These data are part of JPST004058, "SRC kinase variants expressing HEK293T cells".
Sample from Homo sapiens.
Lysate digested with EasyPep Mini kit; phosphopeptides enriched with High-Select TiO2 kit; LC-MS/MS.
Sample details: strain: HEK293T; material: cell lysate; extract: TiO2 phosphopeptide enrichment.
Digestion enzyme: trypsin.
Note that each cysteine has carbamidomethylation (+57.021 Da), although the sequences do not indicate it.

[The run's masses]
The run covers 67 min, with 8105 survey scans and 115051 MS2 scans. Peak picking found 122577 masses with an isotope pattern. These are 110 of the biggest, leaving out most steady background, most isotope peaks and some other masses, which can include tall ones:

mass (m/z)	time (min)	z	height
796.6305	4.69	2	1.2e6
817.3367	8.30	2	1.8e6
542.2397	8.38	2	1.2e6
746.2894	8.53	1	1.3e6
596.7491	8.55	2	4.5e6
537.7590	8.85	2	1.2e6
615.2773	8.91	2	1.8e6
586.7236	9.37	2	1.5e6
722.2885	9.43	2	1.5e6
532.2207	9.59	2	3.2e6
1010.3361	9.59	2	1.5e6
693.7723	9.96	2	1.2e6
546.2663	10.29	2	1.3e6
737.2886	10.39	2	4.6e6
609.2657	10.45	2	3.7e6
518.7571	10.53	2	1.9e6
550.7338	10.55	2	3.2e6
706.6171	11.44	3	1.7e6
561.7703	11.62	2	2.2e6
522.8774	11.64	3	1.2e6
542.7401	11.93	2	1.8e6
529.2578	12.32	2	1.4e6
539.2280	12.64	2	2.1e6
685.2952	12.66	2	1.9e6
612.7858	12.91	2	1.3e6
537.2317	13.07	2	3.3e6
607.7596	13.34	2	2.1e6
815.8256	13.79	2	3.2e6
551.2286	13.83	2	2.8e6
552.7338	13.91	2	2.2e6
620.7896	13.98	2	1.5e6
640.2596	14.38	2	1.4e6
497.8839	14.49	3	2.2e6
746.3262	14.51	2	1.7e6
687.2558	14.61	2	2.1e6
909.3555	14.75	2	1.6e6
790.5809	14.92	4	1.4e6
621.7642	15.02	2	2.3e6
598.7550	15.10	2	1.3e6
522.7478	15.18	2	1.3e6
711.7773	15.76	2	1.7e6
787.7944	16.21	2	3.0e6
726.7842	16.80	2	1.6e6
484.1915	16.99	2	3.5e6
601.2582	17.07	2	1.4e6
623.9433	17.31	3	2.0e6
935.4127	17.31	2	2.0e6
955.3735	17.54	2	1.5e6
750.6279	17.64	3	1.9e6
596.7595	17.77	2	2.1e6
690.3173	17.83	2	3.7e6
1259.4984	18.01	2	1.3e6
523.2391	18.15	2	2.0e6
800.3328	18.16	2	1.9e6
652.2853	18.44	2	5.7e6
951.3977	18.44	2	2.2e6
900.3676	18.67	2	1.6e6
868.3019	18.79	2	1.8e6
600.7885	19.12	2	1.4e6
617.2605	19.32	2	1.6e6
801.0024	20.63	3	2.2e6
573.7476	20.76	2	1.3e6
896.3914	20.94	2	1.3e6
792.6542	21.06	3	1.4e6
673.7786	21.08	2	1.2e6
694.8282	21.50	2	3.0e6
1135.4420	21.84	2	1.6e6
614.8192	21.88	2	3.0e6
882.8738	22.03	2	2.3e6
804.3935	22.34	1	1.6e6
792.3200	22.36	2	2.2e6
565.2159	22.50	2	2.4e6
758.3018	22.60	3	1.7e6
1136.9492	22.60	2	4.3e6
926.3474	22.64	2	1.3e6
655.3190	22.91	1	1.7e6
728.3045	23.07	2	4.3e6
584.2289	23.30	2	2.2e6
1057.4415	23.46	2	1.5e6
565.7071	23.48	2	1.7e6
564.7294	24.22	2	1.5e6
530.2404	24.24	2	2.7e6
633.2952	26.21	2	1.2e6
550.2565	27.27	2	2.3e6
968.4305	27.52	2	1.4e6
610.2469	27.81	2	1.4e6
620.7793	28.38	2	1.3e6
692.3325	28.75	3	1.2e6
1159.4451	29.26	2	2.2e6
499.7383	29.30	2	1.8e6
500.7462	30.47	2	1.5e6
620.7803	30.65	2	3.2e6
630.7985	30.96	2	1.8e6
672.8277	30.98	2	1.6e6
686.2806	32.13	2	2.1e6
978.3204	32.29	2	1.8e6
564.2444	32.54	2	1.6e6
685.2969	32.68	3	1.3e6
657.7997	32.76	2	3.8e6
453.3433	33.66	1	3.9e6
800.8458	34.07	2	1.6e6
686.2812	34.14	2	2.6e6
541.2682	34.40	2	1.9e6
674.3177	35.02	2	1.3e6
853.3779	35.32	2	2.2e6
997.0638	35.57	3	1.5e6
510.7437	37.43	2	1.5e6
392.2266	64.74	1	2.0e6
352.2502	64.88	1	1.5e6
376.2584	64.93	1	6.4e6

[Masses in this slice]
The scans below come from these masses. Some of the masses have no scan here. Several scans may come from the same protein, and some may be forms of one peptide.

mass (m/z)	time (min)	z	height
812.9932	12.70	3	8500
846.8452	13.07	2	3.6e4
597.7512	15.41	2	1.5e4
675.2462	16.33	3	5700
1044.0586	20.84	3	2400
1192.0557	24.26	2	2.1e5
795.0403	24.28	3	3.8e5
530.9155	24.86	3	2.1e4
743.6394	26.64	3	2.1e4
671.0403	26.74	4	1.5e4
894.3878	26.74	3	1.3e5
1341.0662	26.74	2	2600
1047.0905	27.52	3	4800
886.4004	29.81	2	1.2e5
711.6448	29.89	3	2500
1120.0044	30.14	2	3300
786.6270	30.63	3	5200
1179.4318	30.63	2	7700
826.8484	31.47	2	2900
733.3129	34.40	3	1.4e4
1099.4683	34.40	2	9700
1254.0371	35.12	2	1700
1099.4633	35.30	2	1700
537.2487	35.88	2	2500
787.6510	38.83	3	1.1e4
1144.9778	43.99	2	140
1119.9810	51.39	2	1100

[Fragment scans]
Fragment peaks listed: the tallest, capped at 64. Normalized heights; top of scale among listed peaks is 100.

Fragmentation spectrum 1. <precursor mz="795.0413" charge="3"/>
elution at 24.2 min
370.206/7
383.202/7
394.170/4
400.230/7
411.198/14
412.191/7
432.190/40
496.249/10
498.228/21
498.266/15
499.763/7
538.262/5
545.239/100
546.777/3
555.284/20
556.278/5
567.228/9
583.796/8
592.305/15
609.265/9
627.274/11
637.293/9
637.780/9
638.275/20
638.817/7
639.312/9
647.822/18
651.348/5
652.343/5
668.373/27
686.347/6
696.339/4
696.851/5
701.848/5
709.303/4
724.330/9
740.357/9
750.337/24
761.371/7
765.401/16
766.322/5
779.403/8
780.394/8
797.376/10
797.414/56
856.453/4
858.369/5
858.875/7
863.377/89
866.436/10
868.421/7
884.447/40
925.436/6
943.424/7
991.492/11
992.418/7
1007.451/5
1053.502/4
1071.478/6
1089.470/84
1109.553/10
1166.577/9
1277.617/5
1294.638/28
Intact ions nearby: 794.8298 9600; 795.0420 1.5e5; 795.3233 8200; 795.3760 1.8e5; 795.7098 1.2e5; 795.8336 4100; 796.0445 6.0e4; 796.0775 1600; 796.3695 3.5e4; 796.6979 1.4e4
Potential peptides:
1) LQQGAGLESPQGQPEPGAAS[+79.9663]PQR: 0.99
What each peak is:
b3: 370.206
y3-NH3: 383.202
y3: 400.230
internal PQGQ: 411.198
y8++: 432.190
y10-H3PO4++: 496.249
b5: 498.266
b6-NH3: 538.262
y10++: 545.239
b6: 555.284
y4: 567.228
y11++: 609.265
internal PQGQPE: 637.293
y12++: 637.780
b7-NH3: 651.348
b7: 668.373
y6: 709.303
y14++: 750.337
y8-H3PO4: 765.401
y7: 766.322
b8-H2O: 779.403
b8-NH3: 780.394
b8: 797.414
a9: 856.453
y16++: 858.369
y16++ isotope: 858.875
y8: 863.377
b9-H2O: 866.436
b9: 884.447
y18++: 943.424
y10-H3PO4: 991.492
y9: 992.418
y20++: 1007.451
y21++: 1071.478
y10: 1089.470
b11: 1109.553
b12: 1166.577
b13-NH3: 1277.617
b13: 1294.638

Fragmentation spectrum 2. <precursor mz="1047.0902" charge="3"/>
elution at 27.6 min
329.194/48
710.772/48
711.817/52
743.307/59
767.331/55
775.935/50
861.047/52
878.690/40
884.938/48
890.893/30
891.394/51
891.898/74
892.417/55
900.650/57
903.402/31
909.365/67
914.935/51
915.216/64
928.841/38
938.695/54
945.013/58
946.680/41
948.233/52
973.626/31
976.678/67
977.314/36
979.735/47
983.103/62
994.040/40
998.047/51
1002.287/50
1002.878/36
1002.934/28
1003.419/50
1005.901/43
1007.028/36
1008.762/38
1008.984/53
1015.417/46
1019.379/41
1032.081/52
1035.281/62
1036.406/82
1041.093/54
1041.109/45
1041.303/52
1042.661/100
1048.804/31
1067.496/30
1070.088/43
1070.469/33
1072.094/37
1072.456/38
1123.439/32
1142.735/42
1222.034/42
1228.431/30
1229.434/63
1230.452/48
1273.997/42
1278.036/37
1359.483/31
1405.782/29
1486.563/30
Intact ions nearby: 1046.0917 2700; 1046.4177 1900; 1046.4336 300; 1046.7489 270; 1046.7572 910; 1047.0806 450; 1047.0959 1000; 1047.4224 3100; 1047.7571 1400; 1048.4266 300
Potential peptides:
1) NTSS[+79.9663]DNSDVEVMPAQS[+79.9663]PREDEESSIQK: 0.10
2) NTS[+79.9663]SDNSDVEVMPAQS[+79.9663]PREDEESSIQK: 0.10
3) NTSSDNS[+79.9663]DVEVMPAQS[+79.9663]PREDEESSIQK: 0.10
The doubt is over which residue is modified.
What each peak is, taking the likeliest candidate:
y15++: 890.893
y15++ isotope: 891.394
y15++ 2nd isotope: 891.898
precursor-H2O+++: 1041.093
y18++: 1070.469
b11: 1228.431
y22++: 1278.036
b12: 1359.483

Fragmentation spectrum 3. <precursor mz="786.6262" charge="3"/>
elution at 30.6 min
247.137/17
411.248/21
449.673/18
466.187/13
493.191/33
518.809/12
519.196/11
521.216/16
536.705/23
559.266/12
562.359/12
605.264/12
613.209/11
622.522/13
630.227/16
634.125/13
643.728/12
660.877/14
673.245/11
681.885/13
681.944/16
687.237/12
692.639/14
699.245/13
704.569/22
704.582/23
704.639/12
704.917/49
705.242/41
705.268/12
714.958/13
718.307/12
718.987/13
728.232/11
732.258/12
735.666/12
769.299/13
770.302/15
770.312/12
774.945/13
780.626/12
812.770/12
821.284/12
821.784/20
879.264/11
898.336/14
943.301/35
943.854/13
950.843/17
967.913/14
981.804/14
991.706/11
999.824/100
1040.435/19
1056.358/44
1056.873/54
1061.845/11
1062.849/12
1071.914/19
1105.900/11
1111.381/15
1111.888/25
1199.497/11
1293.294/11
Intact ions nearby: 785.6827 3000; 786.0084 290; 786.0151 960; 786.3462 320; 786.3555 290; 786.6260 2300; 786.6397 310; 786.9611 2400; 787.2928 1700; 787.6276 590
Potential peptides:
1) FVINY[+79.9663]DY[+79.9663]PNSSEDY[+79.9663]VHR: 0.95
What each peak is:
y3: 411.248
y6++: 449.673
y7++: 493.191
y8++: 536.705
y5: 769.299
precursor-H2O+++: 780.626
y12-NH3++: 812.770
y12++: 821.284
y12++ isotope: 821.784
y6: 898.336
y14++: 999.824
y15++: 1056.358
y16++: 1105.900

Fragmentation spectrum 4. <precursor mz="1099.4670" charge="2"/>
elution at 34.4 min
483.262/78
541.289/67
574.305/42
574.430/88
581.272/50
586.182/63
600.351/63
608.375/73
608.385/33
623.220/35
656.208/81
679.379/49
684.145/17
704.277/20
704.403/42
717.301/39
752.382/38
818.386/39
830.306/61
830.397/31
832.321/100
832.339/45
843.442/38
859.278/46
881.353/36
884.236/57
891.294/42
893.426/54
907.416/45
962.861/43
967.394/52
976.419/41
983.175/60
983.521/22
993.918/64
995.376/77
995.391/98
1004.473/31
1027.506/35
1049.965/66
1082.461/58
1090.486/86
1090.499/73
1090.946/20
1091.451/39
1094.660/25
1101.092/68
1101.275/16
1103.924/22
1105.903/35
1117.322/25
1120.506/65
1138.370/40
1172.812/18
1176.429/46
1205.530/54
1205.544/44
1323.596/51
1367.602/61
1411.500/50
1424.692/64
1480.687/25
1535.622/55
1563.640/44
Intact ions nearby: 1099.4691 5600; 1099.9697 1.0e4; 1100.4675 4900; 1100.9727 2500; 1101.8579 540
Potential peptides:
1) FVINY[+79.9663]DYPNSSEDYVHR: 0.90
What each peak is:
y4: 574.305
b5: 717.301
y6: 818.386
b6: 832.321
y15-H2O++: 967.394
b7: 995.391
precursor-NH3++: 1090.946
precursor-NH3++ isotope: 1091.451

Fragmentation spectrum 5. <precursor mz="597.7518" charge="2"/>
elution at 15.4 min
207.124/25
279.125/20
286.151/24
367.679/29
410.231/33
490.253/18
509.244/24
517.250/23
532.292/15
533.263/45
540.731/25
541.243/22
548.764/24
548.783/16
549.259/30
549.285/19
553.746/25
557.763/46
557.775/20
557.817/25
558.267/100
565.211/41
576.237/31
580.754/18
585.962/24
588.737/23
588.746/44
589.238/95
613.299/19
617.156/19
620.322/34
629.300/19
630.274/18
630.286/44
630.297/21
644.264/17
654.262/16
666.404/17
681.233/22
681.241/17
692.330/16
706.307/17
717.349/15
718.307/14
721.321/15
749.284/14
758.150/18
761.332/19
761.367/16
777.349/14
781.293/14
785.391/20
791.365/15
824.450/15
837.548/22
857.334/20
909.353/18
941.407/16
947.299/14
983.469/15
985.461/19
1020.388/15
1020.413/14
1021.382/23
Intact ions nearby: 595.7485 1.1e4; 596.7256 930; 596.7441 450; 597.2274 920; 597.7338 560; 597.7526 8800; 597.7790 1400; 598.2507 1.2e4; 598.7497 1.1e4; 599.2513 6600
Potential peptides:
1) REQTDFY[+79.9663]R: 0.99
What each peak is:
b2: 286.151
precursor-H3PO4++: 548.764
y3: 565.211
precursor-H2O++: 588.746
precursor-NH3++: 589.238
b5: 630.286
b6: 777.349
y5: 781.293
y6: 909.353
b7: 1020.388
y7-NH3: 1021.382

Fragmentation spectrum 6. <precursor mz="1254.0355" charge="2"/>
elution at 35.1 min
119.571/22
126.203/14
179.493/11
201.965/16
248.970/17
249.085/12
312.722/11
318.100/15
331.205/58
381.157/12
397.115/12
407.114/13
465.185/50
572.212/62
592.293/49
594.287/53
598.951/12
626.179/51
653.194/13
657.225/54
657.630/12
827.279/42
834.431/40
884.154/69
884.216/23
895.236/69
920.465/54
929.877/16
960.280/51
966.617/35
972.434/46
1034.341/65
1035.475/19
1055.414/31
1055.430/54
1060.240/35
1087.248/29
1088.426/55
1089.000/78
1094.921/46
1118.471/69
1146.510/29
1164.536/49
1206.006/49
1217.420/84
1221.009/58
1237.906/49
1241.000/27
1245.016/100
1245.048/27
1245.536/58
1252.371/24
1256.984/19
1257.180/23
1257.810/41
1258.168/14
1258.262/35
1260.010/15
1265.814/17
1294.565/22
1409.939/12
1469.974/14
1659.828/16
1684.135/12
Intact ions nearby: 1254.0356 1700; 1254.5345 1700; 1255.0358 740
Potential peptides:
1) VLGENY[+79.9663]TLEDEEDSQICTVGR: 0.80
2) VLGENYT[+79.9663]LEDEEDSQICTVGR: 0.10
The doubt is over which residue is modified.
What each peak is, taking the likeliest candidate:
y3: 331.205
y5: 592.293
y8: 920.465
y9: 1035.475
y10-H2O: 1146.510
y10: 1164.536
precursor-H2O++: 1245.016
precursor-NH3++: 1245.536

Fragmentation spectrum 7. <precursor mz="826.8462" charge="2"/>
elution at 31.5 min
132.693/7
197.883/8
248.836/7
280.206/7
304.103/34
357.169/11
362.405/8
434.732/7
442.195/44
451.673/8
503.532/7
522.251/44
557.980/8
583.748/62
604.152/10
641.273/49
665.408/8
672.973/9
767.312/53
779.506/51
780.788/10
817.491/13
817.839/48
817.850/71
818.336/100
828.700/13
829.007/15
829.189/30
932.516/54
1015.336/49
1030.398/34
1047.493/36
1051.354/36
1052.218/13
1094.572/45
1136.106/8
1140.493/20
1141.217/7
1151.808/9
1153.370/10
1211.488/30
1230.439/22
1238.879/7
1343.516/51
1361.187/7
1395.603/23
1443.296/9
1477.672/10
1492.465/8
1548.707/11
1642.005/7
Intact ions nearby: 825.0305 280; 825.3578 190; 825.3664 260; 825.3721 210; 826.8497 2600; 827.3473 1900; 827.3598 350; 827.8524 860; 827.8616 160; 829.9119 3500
Potential peptides:
1) EQAVIPLTDS[+79.9663]EY[+79.9663]K: 0.35
2) EQAVIPLT[+79.9663]DSEY[+79.9663]K: 0.05
The doubt is over which residue is modified.
What each peak is, taking the likeliest candidate:
precursor-H2O++: 817.839
precursor-NH3++: 818.336
y7: 1015.336
y11: 1395.603

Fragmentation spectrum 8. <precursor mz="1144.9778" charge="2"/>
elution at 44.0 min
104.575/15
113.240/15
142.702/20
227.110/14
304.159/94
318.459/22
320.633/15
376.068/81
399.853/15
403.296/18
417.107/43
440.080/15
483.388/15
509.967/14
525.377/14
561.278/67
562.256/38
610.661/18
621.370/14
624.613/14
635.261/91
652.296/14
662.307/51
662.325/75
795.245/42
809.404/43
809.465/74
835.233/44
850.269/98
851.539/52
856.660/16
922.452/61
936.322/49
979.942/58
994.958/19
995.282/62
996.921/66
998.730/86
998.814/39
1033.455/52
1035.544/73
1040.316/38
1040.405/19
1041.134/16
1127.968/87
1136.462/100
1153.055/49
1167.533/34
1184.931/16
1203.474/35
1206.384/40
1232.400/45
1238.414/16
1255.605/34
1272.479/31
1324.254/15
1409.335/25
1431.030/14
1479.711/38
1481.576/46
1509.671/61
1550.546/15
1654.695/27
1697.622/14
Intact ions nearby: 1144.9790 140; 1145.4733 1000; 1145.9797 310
Potential peptides:
1) YDQDLCY[+79.9663]TDILFTEQER: 0.80
2) YDQDLCYT[+79.9663]DILFTEQER: 0.05
The doubt is over which residue is modified.
What each peak is, taking the likeliest candidate:
y2: 304.159
b5: 635.261
y5: 662.307
y7: 922.452
y15-H2O++: 996.921
y8: 1035.544
precursor-NH3++: 1136.462
y12: 1654.695

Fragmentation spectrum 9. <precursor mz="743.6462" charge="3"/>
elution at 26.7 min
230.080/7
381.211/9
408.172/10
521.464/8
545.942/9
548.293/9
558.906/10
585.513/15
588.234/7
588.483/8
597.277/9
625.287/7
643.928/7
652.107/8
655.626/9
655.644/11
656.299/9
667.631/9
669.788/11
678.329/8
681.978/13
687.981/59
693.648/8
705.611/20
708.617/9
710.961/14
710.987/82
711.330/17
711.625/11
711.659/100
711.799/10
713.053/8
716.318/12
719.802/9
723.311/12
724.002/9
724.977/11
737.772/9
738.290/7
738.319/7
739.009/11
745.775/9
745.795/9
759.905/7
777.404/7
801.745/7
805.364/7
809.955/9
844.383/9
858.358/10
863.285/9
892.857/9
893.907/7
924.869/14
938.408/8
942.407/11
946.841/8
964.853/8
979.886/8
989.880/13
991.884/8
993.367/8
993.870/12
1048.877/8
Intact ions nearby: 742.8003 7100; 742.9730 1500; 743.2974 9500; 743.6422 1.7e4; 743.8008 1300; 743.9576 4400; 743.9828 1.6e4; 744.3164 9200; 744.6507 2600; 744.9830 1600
Potential peptides:
1) S[+79.9663]PPRPSPGSLHYS[+79.9663]DEDVTK: 0.20
2) SPPRPS[+79.9663]PGSLHYS[+79.9663]DEDVTK: 0.10
3) S[+79.9663]PPRPSPGSLHY[+79.9663]SDEDVTK: 0.10
4) SPPRPSPGS[+79.9663]LHYS[+79.9663]DEDVTK: 0.05
The doubt is over which residue is modified.
What each peak is, taking the likeliest candidate:
b11-H3PO4++: 548.293
b11++: 597.277
y17+++: 655.626
y18+++: 687.981
precursor-H3PO4+++: 710.987
b16-H3PO4++: 892.857
y8-H3PO4: 938.408
b17-H3PO4++: 942.407

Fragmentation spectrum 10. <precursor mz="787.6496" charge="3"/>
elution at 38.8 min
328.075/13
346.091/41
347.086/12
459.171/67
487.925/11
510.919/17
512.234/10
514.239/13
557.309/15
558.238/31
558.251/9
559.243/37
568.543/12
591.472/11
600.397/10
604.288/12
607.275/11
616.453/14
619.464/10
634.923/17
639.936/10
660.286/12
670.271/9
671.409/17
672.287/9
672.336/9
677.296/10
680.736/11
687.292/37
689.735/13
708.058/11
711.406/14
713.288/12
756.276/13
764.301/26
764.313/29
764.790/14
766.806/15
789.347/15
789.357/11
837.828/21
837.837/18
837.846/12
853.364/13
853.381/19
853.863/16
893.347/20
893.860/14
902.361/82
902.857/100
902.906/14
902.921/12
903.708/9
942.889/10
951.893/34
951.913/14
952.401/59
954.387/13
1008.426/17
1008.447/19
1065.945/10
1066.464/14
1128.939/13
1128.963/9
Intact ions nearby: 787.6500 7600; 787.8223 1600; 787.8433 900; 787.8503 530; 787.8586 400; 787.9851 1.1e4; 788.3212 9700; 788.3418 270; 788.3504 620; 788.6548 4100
Potential peptides:
1) DDDLVEFSDLES[+79.9663]EDDERPR: 0.50
2) DDDLVEFS[+79.9663]DLESEDDERPR: 0.35
The doubt is over which residue is modified.
What each peak is, taking the likeliest candidate:
b3-H2O: 328.075
b3: 346.091
b4: 459.171
y4: 557.309
b5: 558.238
y5: 672.336
b6: 687.292
y12++: 764.301
y13++: 837.837
y14-H3PO4++: 853.364
y14-H3PO4++ isotope: 853.863
y14-H2O++: 893.347
y14-NH3++: 893.860
y14++: 902.361
y14++ isotope: 902.857
y15-H3PO4++: 902.906
y15-H2O++: 942.889
y15++: 951.893
y15++ isotope: 952.401
y16++: 1008.426
y17++: 1065.945

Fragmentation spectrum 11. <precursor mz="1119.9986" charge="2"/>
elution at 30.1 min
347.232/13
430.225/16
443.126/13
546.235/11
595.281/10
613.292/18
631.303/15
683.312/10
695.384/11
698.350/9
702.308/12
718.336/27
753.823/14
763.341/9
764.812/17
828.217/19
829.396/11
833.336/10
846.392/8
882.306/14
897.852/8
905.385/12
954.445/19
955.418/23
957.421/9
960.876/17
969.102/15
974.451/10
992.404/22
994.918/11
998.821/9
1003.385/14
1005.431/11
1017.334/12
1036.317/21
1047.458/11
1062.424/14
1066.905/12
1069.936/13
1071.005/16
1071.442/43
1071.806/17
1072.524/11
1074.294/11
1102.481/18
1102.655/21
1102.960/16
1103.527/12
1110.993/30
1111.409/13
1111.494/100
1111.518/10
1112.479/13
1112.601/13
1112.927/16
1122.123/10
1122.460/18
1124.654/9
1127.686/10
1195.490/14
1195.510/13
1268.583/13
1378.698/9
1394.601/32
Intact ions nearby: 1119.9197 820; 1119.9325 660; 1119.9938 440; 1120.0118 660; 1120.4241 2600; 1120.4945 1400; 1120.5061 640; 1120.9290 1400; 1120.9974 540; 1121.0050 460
Potential peptides:
1) QTTVSNSQQAYQEAFEIS[+79.9663]K: 0.60
2) QTTVSNSQQAY[+79.9663]QEAFEISK: 0.30
The doubt is over which residue is modified.
What each peak is, taking the likeliest candidate:
b4: 430.225
b6-H2O: 613.292
b6: 631.303
b7: 718.336
b8: 846.392
y15++: 905.385
b9-NH3: 957.421
b9: 974.451
y18-NH3++: 1047.458
precursor-H3PO4++: 1071.005
precursor-H2O++: 1110.993

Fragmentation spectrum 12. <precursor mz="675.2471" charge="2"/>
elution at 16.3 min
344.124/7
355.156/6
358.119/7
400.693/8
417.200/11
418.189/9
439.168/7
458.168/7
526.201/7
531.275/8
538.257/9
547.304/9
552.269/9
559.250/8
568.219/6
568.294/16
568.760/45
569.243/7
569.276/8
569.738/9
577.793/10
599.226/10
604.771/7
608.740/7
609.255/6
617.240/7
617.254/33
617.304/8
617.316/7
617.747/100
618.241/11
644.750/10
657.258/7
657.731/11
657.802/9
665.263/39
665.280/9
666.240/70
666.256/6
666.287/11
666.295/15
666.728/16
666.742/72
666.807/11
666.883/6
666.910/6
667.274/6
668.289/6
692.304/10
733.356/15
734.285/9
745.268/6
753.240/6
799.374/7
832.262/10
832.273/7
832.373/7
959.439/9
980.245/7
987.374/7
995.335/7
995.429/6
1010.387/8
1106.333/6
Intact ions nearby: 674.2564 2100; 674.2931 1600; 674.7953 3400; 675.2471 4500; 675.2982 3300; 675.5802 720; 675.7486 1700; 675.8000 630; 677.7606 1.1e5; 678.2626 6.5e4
Potential peptides:
1) QPEYS[+79.9663]PES[+79.9663]PR: 0.98
What each peak is:
b3: 355.156
y3: 439.168
y4: 568.219
y5: 665.263
precursor-H2O++: 666.240
precursor-NH3++: 666.728
y6-H3PO4: 734.285
y6: 832.262
y7: 995.335

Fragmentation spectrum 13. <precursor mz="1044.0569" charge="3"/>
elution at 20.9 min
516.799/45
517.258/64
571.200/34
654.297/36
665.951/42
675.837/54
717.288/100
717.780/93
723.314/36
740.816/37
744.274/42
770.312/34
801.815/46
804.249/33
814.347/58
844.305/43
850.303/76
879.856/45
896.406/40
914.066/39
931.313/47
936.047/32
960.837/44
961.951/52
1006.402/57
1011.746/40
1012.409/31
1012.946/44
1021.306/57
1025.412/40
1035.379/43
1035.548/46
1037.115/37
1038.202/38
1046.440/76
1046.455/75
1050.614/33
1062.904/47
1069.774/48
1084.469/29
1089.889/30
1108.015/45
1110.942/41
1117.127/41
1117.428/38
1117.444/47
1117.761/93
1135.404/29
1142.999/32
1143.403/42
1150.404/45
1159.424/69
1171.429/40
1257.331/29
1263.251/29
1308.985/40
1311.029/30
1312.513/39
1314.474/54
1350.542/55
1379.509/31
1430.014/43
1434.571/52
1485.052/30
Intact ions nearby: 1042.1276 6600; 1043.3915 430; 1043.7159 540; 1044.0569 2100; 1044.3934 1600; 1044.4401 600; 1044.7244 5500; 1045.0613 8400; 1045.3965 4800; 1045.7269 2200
Potential peptides:
1) ASHPTAESSSEQGASEADIDS[+79.9663]DSGYCS[+79.9663]PK: 0.15
2) ASHPTAESSSEQGASEADIDSDSGY[+79.9663]CS[+79.9663]PK: 0.15
3) ASHPTAESSSEQGASEADIDSDS[+79.9663]GYCS[+79.9663]PK: 0.10
4) ASHPTAESSSEQGASEADIDS[+79.9663]DS[+79.9663]GYCSPK: 0.05
The doubt is over which residue is modified.
What each peak is, taking the likeliest candidate:
y4: 571.200
b16-NH3++: 770.312
b17++: 814.347
y16++: 931.313
b11: 1084.469
y10-H2O: 1257.331

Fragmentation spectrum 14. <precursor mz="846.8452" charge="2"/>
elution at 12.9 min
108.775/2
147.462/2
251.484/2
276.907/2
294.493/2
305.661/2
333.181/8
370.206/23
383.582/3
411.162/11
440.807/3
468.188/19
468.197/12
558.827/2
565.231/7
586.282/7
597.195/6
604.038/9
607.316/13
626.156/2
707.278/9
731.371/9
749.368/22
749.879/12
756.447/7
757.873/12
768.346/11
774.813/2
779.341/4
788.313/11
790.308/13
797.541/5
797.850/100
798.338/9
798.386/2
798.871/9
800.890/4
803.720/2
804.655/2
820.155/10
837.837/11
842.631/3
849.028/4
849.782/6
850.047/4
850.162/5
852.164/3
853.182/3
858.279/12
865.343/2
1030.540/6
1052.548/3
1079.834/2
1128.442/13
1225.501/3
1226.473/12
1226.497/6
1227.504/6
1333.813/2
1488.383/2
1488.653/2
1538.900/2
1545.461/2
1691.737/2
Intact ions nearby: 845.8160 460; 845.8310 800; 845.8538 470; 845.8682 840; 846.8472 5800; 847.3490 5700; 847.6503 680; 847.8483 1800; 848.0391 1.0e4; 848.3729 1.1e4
Potential peptides: no reliable match

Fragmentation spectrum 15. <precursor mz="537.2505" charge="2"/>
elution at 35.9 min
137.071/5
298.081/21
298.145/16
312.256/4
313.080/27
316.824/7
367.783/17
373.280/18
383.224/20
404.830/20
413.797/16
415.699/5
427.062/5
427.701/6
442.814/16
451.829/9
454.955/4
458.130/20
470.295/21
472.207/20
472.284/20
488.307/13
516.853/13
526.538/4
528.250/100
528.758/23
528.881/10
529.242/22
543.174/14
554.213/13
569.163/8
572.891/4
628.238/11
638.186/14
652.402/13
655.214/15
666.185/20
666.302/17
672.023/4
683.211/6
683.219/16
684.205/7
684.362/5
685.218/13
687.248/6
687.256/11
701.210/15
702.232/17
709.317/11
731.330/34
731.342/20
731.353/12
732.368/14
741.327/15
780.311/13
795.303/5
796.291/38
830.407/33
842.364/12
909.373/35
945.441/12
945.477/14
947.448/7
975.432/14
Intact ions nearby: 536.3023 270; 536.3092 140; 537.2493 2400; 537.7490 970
Potential peptides:
1) QDVY[+79.9663]DLLK: 0.99
What each peak is:
y3: 373.280
y6++: 415.699
internal DVY[+79.9663]: 458.130
y4-H2O: 470.295
y4: 488.307
precursor-H2O++: 528.250
b4-NH3: 569.163
b5-H2O: 683.211
b5-NH3: 684.205
b5: 701.210
y5: 731.342
b6-H2O: 796.291
y6: 830.407
b7-H2O: 909.373
y7: 945.441

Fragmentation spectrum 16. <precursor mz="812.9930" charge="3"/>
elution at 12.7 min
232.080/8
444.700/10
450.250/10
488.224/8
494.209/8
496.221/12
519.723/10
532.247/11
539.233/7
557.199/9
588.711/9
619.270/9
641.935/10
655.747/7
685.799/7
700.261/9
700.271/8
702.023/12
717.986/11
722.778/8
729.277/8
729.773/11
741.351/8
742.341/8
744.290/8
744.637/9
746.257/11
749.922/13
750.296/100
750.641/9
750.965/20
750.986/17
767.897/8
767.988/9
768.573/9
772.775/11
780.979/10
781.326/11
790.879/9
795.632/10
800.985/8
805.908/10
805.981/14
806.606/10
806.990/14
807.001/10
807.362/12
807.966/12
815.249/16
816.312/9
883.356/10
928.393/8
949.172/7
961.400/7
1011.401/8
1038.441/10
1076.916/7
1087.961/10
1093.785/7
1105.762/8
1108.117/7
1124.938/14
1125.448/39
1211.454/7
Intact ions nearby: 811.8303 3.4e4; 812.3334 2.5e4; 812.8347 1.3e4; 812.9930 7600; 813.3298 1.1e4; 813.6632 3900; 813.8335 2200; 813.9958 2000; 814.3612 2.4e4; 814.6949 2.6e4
Potential peptides:
1) STPES[+79.9663]GDSDKESVGSSSTSNEGGR: 0.50
2) STPESGDSDKES[+79.9663]VGSSSTSNEGGR: 0.20
3) ST[+79.9663]PESGDSDKESVGSSSTSNEGGR: 0.05
4) S[+79.9663]TPESGDSDKESVGSSSTSNEGGR: 0.05
The doubt is over which residue is modified.
What each peak is, taking the likeliest candidate:
y11++: 519.723
y5: 532.247
y6: 619.270
b13++: 700.271
y15++: 741.351
y22+++: 750.296
precursor-H2O+++: 806.990
y8: 807.362
y19++: 928.393
b20-H3PO4++: 961.400
y11: 1038.441
y22++: 1124.938

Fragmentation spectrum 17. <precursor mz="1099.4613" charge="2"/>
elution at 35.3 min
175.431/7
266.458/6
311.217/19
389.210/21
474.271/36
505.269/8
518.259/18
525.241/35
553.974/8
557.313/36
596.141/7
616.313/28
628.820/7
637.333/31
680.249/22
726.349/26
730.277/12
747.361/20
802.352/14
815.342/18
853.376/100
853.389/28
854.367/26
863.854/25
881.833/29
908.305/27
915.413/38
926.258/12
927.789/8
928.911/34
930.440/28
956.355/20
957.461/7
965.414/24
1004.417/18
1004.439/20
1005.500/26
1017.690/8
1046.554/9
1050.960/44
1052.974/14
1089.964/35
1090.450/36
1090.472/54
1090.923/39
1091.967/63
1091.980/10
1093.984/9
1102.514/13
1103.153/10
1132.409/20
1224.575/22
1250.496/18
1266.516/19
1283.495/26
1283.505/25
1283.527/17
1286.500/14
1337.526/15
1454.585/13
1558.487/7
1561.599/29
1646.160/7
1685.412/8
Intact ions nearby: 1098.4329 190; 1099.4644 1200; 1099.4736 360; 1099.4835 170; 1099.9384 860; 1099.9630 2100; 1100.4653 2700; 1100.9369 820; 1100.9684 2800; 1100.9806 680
Potential peptides:
1) FVINYDYPNSSEDY[+79.9663]VHR: 0.55
What each peak is:
b4: 474.271
b5: 637.333
precursor-H2O++: 1090.450
y10: 1283.505
y12: 1561.599

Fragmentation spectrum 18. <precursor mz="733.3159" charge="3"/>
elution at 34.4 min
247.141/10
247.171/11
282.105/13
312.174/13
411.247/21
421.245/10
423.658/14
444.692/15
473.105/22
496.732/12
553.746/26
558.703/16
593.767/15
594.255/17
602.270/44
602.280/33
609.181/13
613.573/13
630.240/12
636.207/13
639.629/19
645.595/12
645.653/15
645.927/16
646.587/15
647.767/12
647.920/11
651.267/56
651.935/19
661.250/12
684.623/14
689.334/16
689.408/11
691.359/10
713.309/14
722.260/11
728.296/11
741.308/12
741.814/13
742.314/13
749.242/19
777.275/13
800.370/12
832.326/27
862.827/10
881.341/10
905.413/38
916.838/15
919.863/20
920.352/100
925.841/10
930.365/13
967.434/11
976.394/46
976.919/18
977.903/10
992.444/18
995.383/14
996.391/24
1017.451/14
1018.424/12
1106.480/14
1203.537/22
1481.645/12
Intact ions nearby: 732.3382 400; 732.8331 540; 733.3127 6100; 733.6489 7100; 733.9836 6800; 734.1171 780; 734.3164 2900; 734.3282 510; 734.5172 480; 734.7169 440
Compared with scan 3, the neutral mass is about 159.93 Da lighter. Recurring here: scan 3's y3. Shifted by that mass, divided by the ion's charge: that scan's y12++ to 741.308, y14++ to 919.863, y15++ to 976.394.
Potential peptides:
1) FVINY[+79.9663]DYPNSSEDYVHR: 0.98
What each peak is:
b2: 247.141
y2: 312.174
y3: 411.247
y7-NH3++: 444.692
internal NY[+79.9663]D: 473.105
y8++: 496.732
y9++: 553.746
y10-NH3++: 593.767
y10++: 602.270
y14+++: 613.573
internal PNSSED: 630.240
y15+++: 651.267
y5: 689.334
y12++: 741.308
y12++ isotope: 741.814
y12++ 2nd isotope: 742.314
y6-H2O: 800.370
b6: 832.326
y13++: 862.827
y7: 905.413
y14++: 919.863
y15++: 976.394
y8: 992.444
b7: 995.383
y9: 1106.480
y10: 1203.537
y12: 1481.645

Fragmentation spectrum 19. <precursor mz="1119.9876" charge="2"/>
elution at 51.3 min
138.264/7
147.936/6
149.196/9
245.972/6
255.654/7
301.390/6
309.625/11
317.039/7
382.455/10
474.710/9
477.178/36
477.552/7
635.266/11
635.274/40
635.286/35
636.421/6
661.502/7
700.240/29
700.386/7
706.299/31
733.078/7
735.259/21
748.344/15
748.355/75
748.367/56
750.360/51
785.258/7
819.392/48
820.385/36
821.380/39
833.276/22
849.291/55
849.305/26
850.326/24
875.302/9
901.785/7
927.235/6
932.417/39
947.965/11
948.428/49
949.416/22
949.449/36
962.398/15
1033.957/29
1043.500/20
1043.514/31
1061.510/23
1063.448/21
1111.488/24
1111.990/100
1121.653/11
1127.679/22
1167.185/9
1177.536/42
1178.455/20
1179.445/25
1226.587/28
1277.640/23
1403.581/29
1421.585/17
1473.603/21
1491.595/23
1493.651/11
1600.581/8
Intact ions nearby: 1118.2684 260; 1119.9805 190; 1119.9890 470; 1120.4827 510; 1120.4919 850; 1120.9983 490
Potential peptides:
1) TAFDEAIAELDTLNEESY[+79.9663]K: 0.99
What each peak is:
y3: 477.178
b6: 635.266
y5: 735.259
b7: 748.355
b8: 819.392
y6: 849.305
b9: 948.428
y7: 962.398
y17++: 1033.957
b10-H2O: 1043.500
b10: 1061.510
y8: 1063.448
precursor-NH3++: 1111.488
y9: 1178.455
y11-NH3: 1403.581
y12-H2O: 1473.603
y12: 1491.595

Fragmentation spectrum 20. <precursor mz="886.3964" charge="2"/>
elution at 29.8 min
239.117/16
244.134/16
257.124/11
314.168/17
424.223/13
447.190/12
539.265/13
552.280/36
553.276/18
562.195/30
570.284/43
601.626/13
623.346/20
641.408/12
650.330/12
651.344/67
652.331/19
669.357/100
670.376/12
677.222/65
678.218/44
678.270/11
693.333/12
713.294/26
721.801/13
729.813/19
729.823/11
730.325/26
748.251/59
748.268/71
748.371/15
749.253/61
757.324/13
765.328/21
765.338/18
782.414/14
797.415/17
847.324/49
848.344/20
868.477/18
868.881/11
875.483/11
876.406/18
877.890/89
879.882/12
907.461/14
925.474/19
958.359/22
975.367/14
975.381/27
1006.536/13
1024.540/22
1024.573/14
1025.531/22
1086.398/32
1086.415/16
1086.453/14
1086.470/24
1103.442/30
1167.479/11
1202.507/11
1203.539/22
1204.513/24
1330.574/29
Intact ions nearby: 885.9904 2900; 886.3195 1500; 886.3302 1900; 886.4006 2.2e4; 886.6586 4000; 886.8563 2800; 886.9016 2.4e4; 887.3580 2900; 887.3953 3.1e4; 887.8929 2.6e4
Potential peptides:
1) ELAQQVQQVADDY[+79.9663]GK: 0.99
What each peak is:
internal QQ: 257.124
b3: 314.168
b4-H2O: 424.223
b5-H2O: 552.280
y4: 562.195
b5: 570.284
b6-H2O: 651.344
b6-NH3: 652.331
b6: 669.357
y5: 677.222
y12++: 729.813
y6: 748.251
y13++: 765.338
b7: 797.415
y7: 847.324
precursor-NH3++: 877.890
b8-H2O: 907.461
b8: 925.474
y8-NH3: 958.359
y8: 975.381
b9-H2O: 1006.536
b9: 1024.540
y9-NH3: 1086.415
y9: 1103.442
y10: 1202.507
y11: 1330.574

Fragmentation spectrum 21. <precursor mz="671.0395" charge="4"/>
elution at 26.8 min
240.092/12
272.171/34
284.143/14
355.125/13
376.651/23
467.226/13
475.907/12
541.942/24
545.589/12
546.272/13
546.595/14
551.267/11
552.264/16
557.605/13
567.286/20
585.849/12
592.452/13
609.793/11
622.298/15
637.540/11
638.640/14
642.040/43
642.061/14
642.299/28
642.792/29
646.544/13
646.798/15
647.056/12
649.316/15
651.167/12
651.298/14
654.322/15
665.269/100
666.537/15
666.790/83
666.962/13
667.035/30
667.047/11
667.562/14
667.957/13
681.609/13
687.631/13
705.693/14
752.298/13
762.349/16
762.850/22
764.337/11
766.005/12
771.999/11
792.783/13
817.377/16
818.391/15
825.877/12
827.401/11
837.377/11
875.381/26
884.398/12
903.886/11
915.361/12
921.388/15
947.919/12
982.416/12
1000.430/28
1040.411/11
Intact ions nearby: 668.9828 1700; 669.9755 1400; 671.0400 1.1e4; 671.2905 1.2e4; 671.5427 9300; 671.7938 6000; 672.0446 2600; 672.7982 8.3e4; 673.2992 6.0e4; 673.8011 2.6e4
Potential peptides:
1) QQDLHLES[+79.9663]PQRQPEYSPES[+79.9663]PR: 0.90
What each peak is:
y2: 272.171
y5-H3PO4++: 284.143
b3-NH3: 355.125
y6++: 376.651
b4-H2O: 467.226
b13+++: 546.595
y5-H3PO4: 567.286
b5: 622.298
precursor-H3PO4++++: 646.544
precursor-H3PO4++++ isotope: 646.798
y6-H3PO4: 654.322
y5: 665.269
precursor-H2O++++: 666.537
precursor-NH3++++: 666.790
precursor-NH3++++ isotope: 667.035
precursor-NH3++++ isotope: 667.047
y6: 752.298
b12-NH3++: 762.349
b12-NH3++ isotope: 762.850
y7-H3PO4: 817.377
y13++: 825.877
b14-NH3++: 875.381
y7: 915.361
b16-NH3++: 1000.430

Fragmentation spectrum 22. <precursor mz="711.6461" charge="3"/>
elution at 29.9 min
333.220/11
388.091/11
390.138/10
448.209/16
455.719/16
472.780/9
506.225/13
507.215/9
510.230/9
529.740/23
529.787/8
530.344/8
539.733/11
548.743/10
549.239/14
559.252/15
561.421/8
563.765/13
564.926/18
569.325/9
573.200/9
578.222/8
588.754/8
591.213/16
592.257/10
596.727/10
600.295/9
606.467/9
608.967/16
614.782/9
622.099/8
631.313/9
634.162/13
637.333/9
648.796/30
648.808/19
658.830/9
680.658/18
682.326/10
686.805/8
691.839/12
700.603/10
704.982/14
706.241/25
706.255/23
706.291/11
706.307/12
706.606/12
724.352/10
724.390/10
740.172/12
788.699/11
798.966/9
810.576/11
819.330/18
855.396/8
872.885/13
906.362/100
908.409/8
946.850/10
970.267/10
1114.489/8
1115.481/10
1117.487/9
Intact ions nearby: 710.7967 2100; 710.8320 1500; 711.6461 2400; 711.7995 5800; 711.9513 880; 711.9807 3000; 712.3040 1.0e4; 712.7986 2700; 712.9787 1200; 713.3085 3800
Potential peptides:
1) IIHGSESMDSGISLDNSY[+79.9663]K: 0.99
What each peak is:
y2: 390.138
y8++: 510.230
y9-H2O++: 529.740
b11-H2O++: 548.743
y4-H2O: 573.200
y4: 591.213
b6: 637.333
b13-H2O++: 648.796
y5: 706.241
b7: 724.352
y6: 819.330
b8: 855.396
y7: 906.362
b11: 1114.489

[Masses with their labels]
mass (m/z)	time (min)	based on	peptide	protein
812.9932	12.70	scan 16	STPES[+79.9663]GDSDKESVGSSSTSNEGGR (site uncertain)	OTUD7B
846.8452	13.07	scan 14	unassigned	-
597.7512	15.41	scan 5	REQTDFY[+79.9663]R	CHD8
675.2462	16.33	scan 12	QPEYS[+79.9663]PES[+79.9663]PR	CCDC86
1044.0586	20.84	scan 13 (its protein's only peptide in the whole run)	ASHPTAESSSEQGASEADIDS[+79.9663]DSGYCS[+79.9663]PK (only a guess)	SECISBP2L, if the peptide is right (rests on one peptide)
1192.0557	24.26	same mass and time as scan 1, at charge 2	LQQGAGLESPQGQPEPGAAS[+79.9663]PQR	CCDC86
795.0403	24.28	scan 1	LQQGAGLESPQGQPEPGAAS[+79.9663]PQR	CCDC86
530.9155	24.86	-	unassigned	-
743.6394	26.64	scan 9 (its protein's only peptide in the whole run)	S[+79.9663]PPRPSPGSLHYS[+79.9663]DEDVTK (only a guess)	SDK2, if the peptide is right (rests on one peptide)
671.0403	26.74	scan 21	QQDLHLES[+79.9663]PQRQPEYSPES[+79.9663]PR	CCDC86
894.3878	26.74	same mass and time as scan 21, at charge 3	QQDLHLES[+79.9663]PQRQPEYSPES[+79.9663]PR	CCDC86
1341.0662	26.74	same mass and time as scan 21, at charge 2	QQDLHLES[+79.9663]PQRQPEYSPES[+79.9663]PR	CCDC86
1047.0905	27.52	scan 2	NTSS[+79.9663]DNSDVEVMPAQS[+79.9663]PREDEESSIQK (only a guess)	CHD8, if the peptide is right
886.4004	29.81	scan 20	ELAQQVQQVADDY[+79.9663]GK	DDX17
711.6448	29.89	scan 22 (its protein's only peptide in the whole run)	IIHGSESMDSGISLDNSY[+79.9663]K	CASP3 (rests on one peptide)
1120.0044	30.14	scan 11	QTTVSNSQQAYQEAFEIS[+79.9663]K (site uncertain)	YWHAB
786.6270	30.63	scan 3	FVINY[+79.9663]DY[+79.9663]PNSSEDY[+79.9663]VHR	DDX17
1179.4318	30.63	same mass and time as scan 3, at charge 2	FVINY[+79.9663]DY[+79.9663]PNSSEDY[+79.9663]VHR	DDX17
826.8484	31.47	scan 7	EQAVIPLTDS[+79.9663]EY[+79.9663]K (only a guess)	OTUD7B, if the peptide is right
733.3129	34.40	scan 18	FVINY[+79.9663]DYPNSSEDYVHR	DDX17
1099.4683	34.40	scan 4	FVINY[+79.9663]DYPNSSEDYVHR	DDX17
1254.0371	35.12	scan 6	VLGENY[+79.9663]TLEDEEDSQICTVGR (site uncertain)	EFTUD2
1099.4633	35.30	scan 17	FVINYDYPNSSEDY[+79.9663]VHR (uncertain)	DDX17, if the peptide is right
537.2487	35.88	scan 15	QDVY[+79.9663]DLLK	PSMD1
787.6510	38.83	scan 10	DDDLVEFSDLES[+79.9663]EDDERPR (site uncertain)	CHD8
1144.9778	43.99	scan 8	YDQDLCY[+79.9663]TDILFTEQER (site uncertain)	EFTUD2
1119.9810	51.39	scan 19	TAFDEAIAELDTLNEESY[+79.9663]K	YWHAB

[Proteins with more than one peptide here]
- Scans 1, 12 and 21: 3 peptides of Coiled-coil domain-containing protein 86 (CCDC86, Q9H6F5). These scans cover residues 72-115 of its 360 residues.
- Scans 3, 4, 18 and 20: 2 peptides of Probable ATP-dependent RNA helicase DDX17 (DDX17, Q92841). These scans cover residues 255-269 and 489-505 of its 729 residues. Scan 17 may belong here too.
- Scans 5 and 10: 2 peptides of Chromodomain-helicase-DNA-binding protein 8 (CHD8, Q9HCK8). These scans cover residues 1413-1431 and 1801-1808 of its 2581 residues. Scan 2 may belong here too.
- Scans 6 and 8: 2 peptides of 116 kDa U5 small nuclear ribonucleoprotein component (EFTUD2, Q15029). These scans cover residues 161-177 and 509-529 of its 972 residues.
- Scans 11 and 19: 2 peptides of 14-3-3 protein beta/alpha (YWHAB, P31946). These scans cover residues 141-159 and 196-214 of its 246 residues.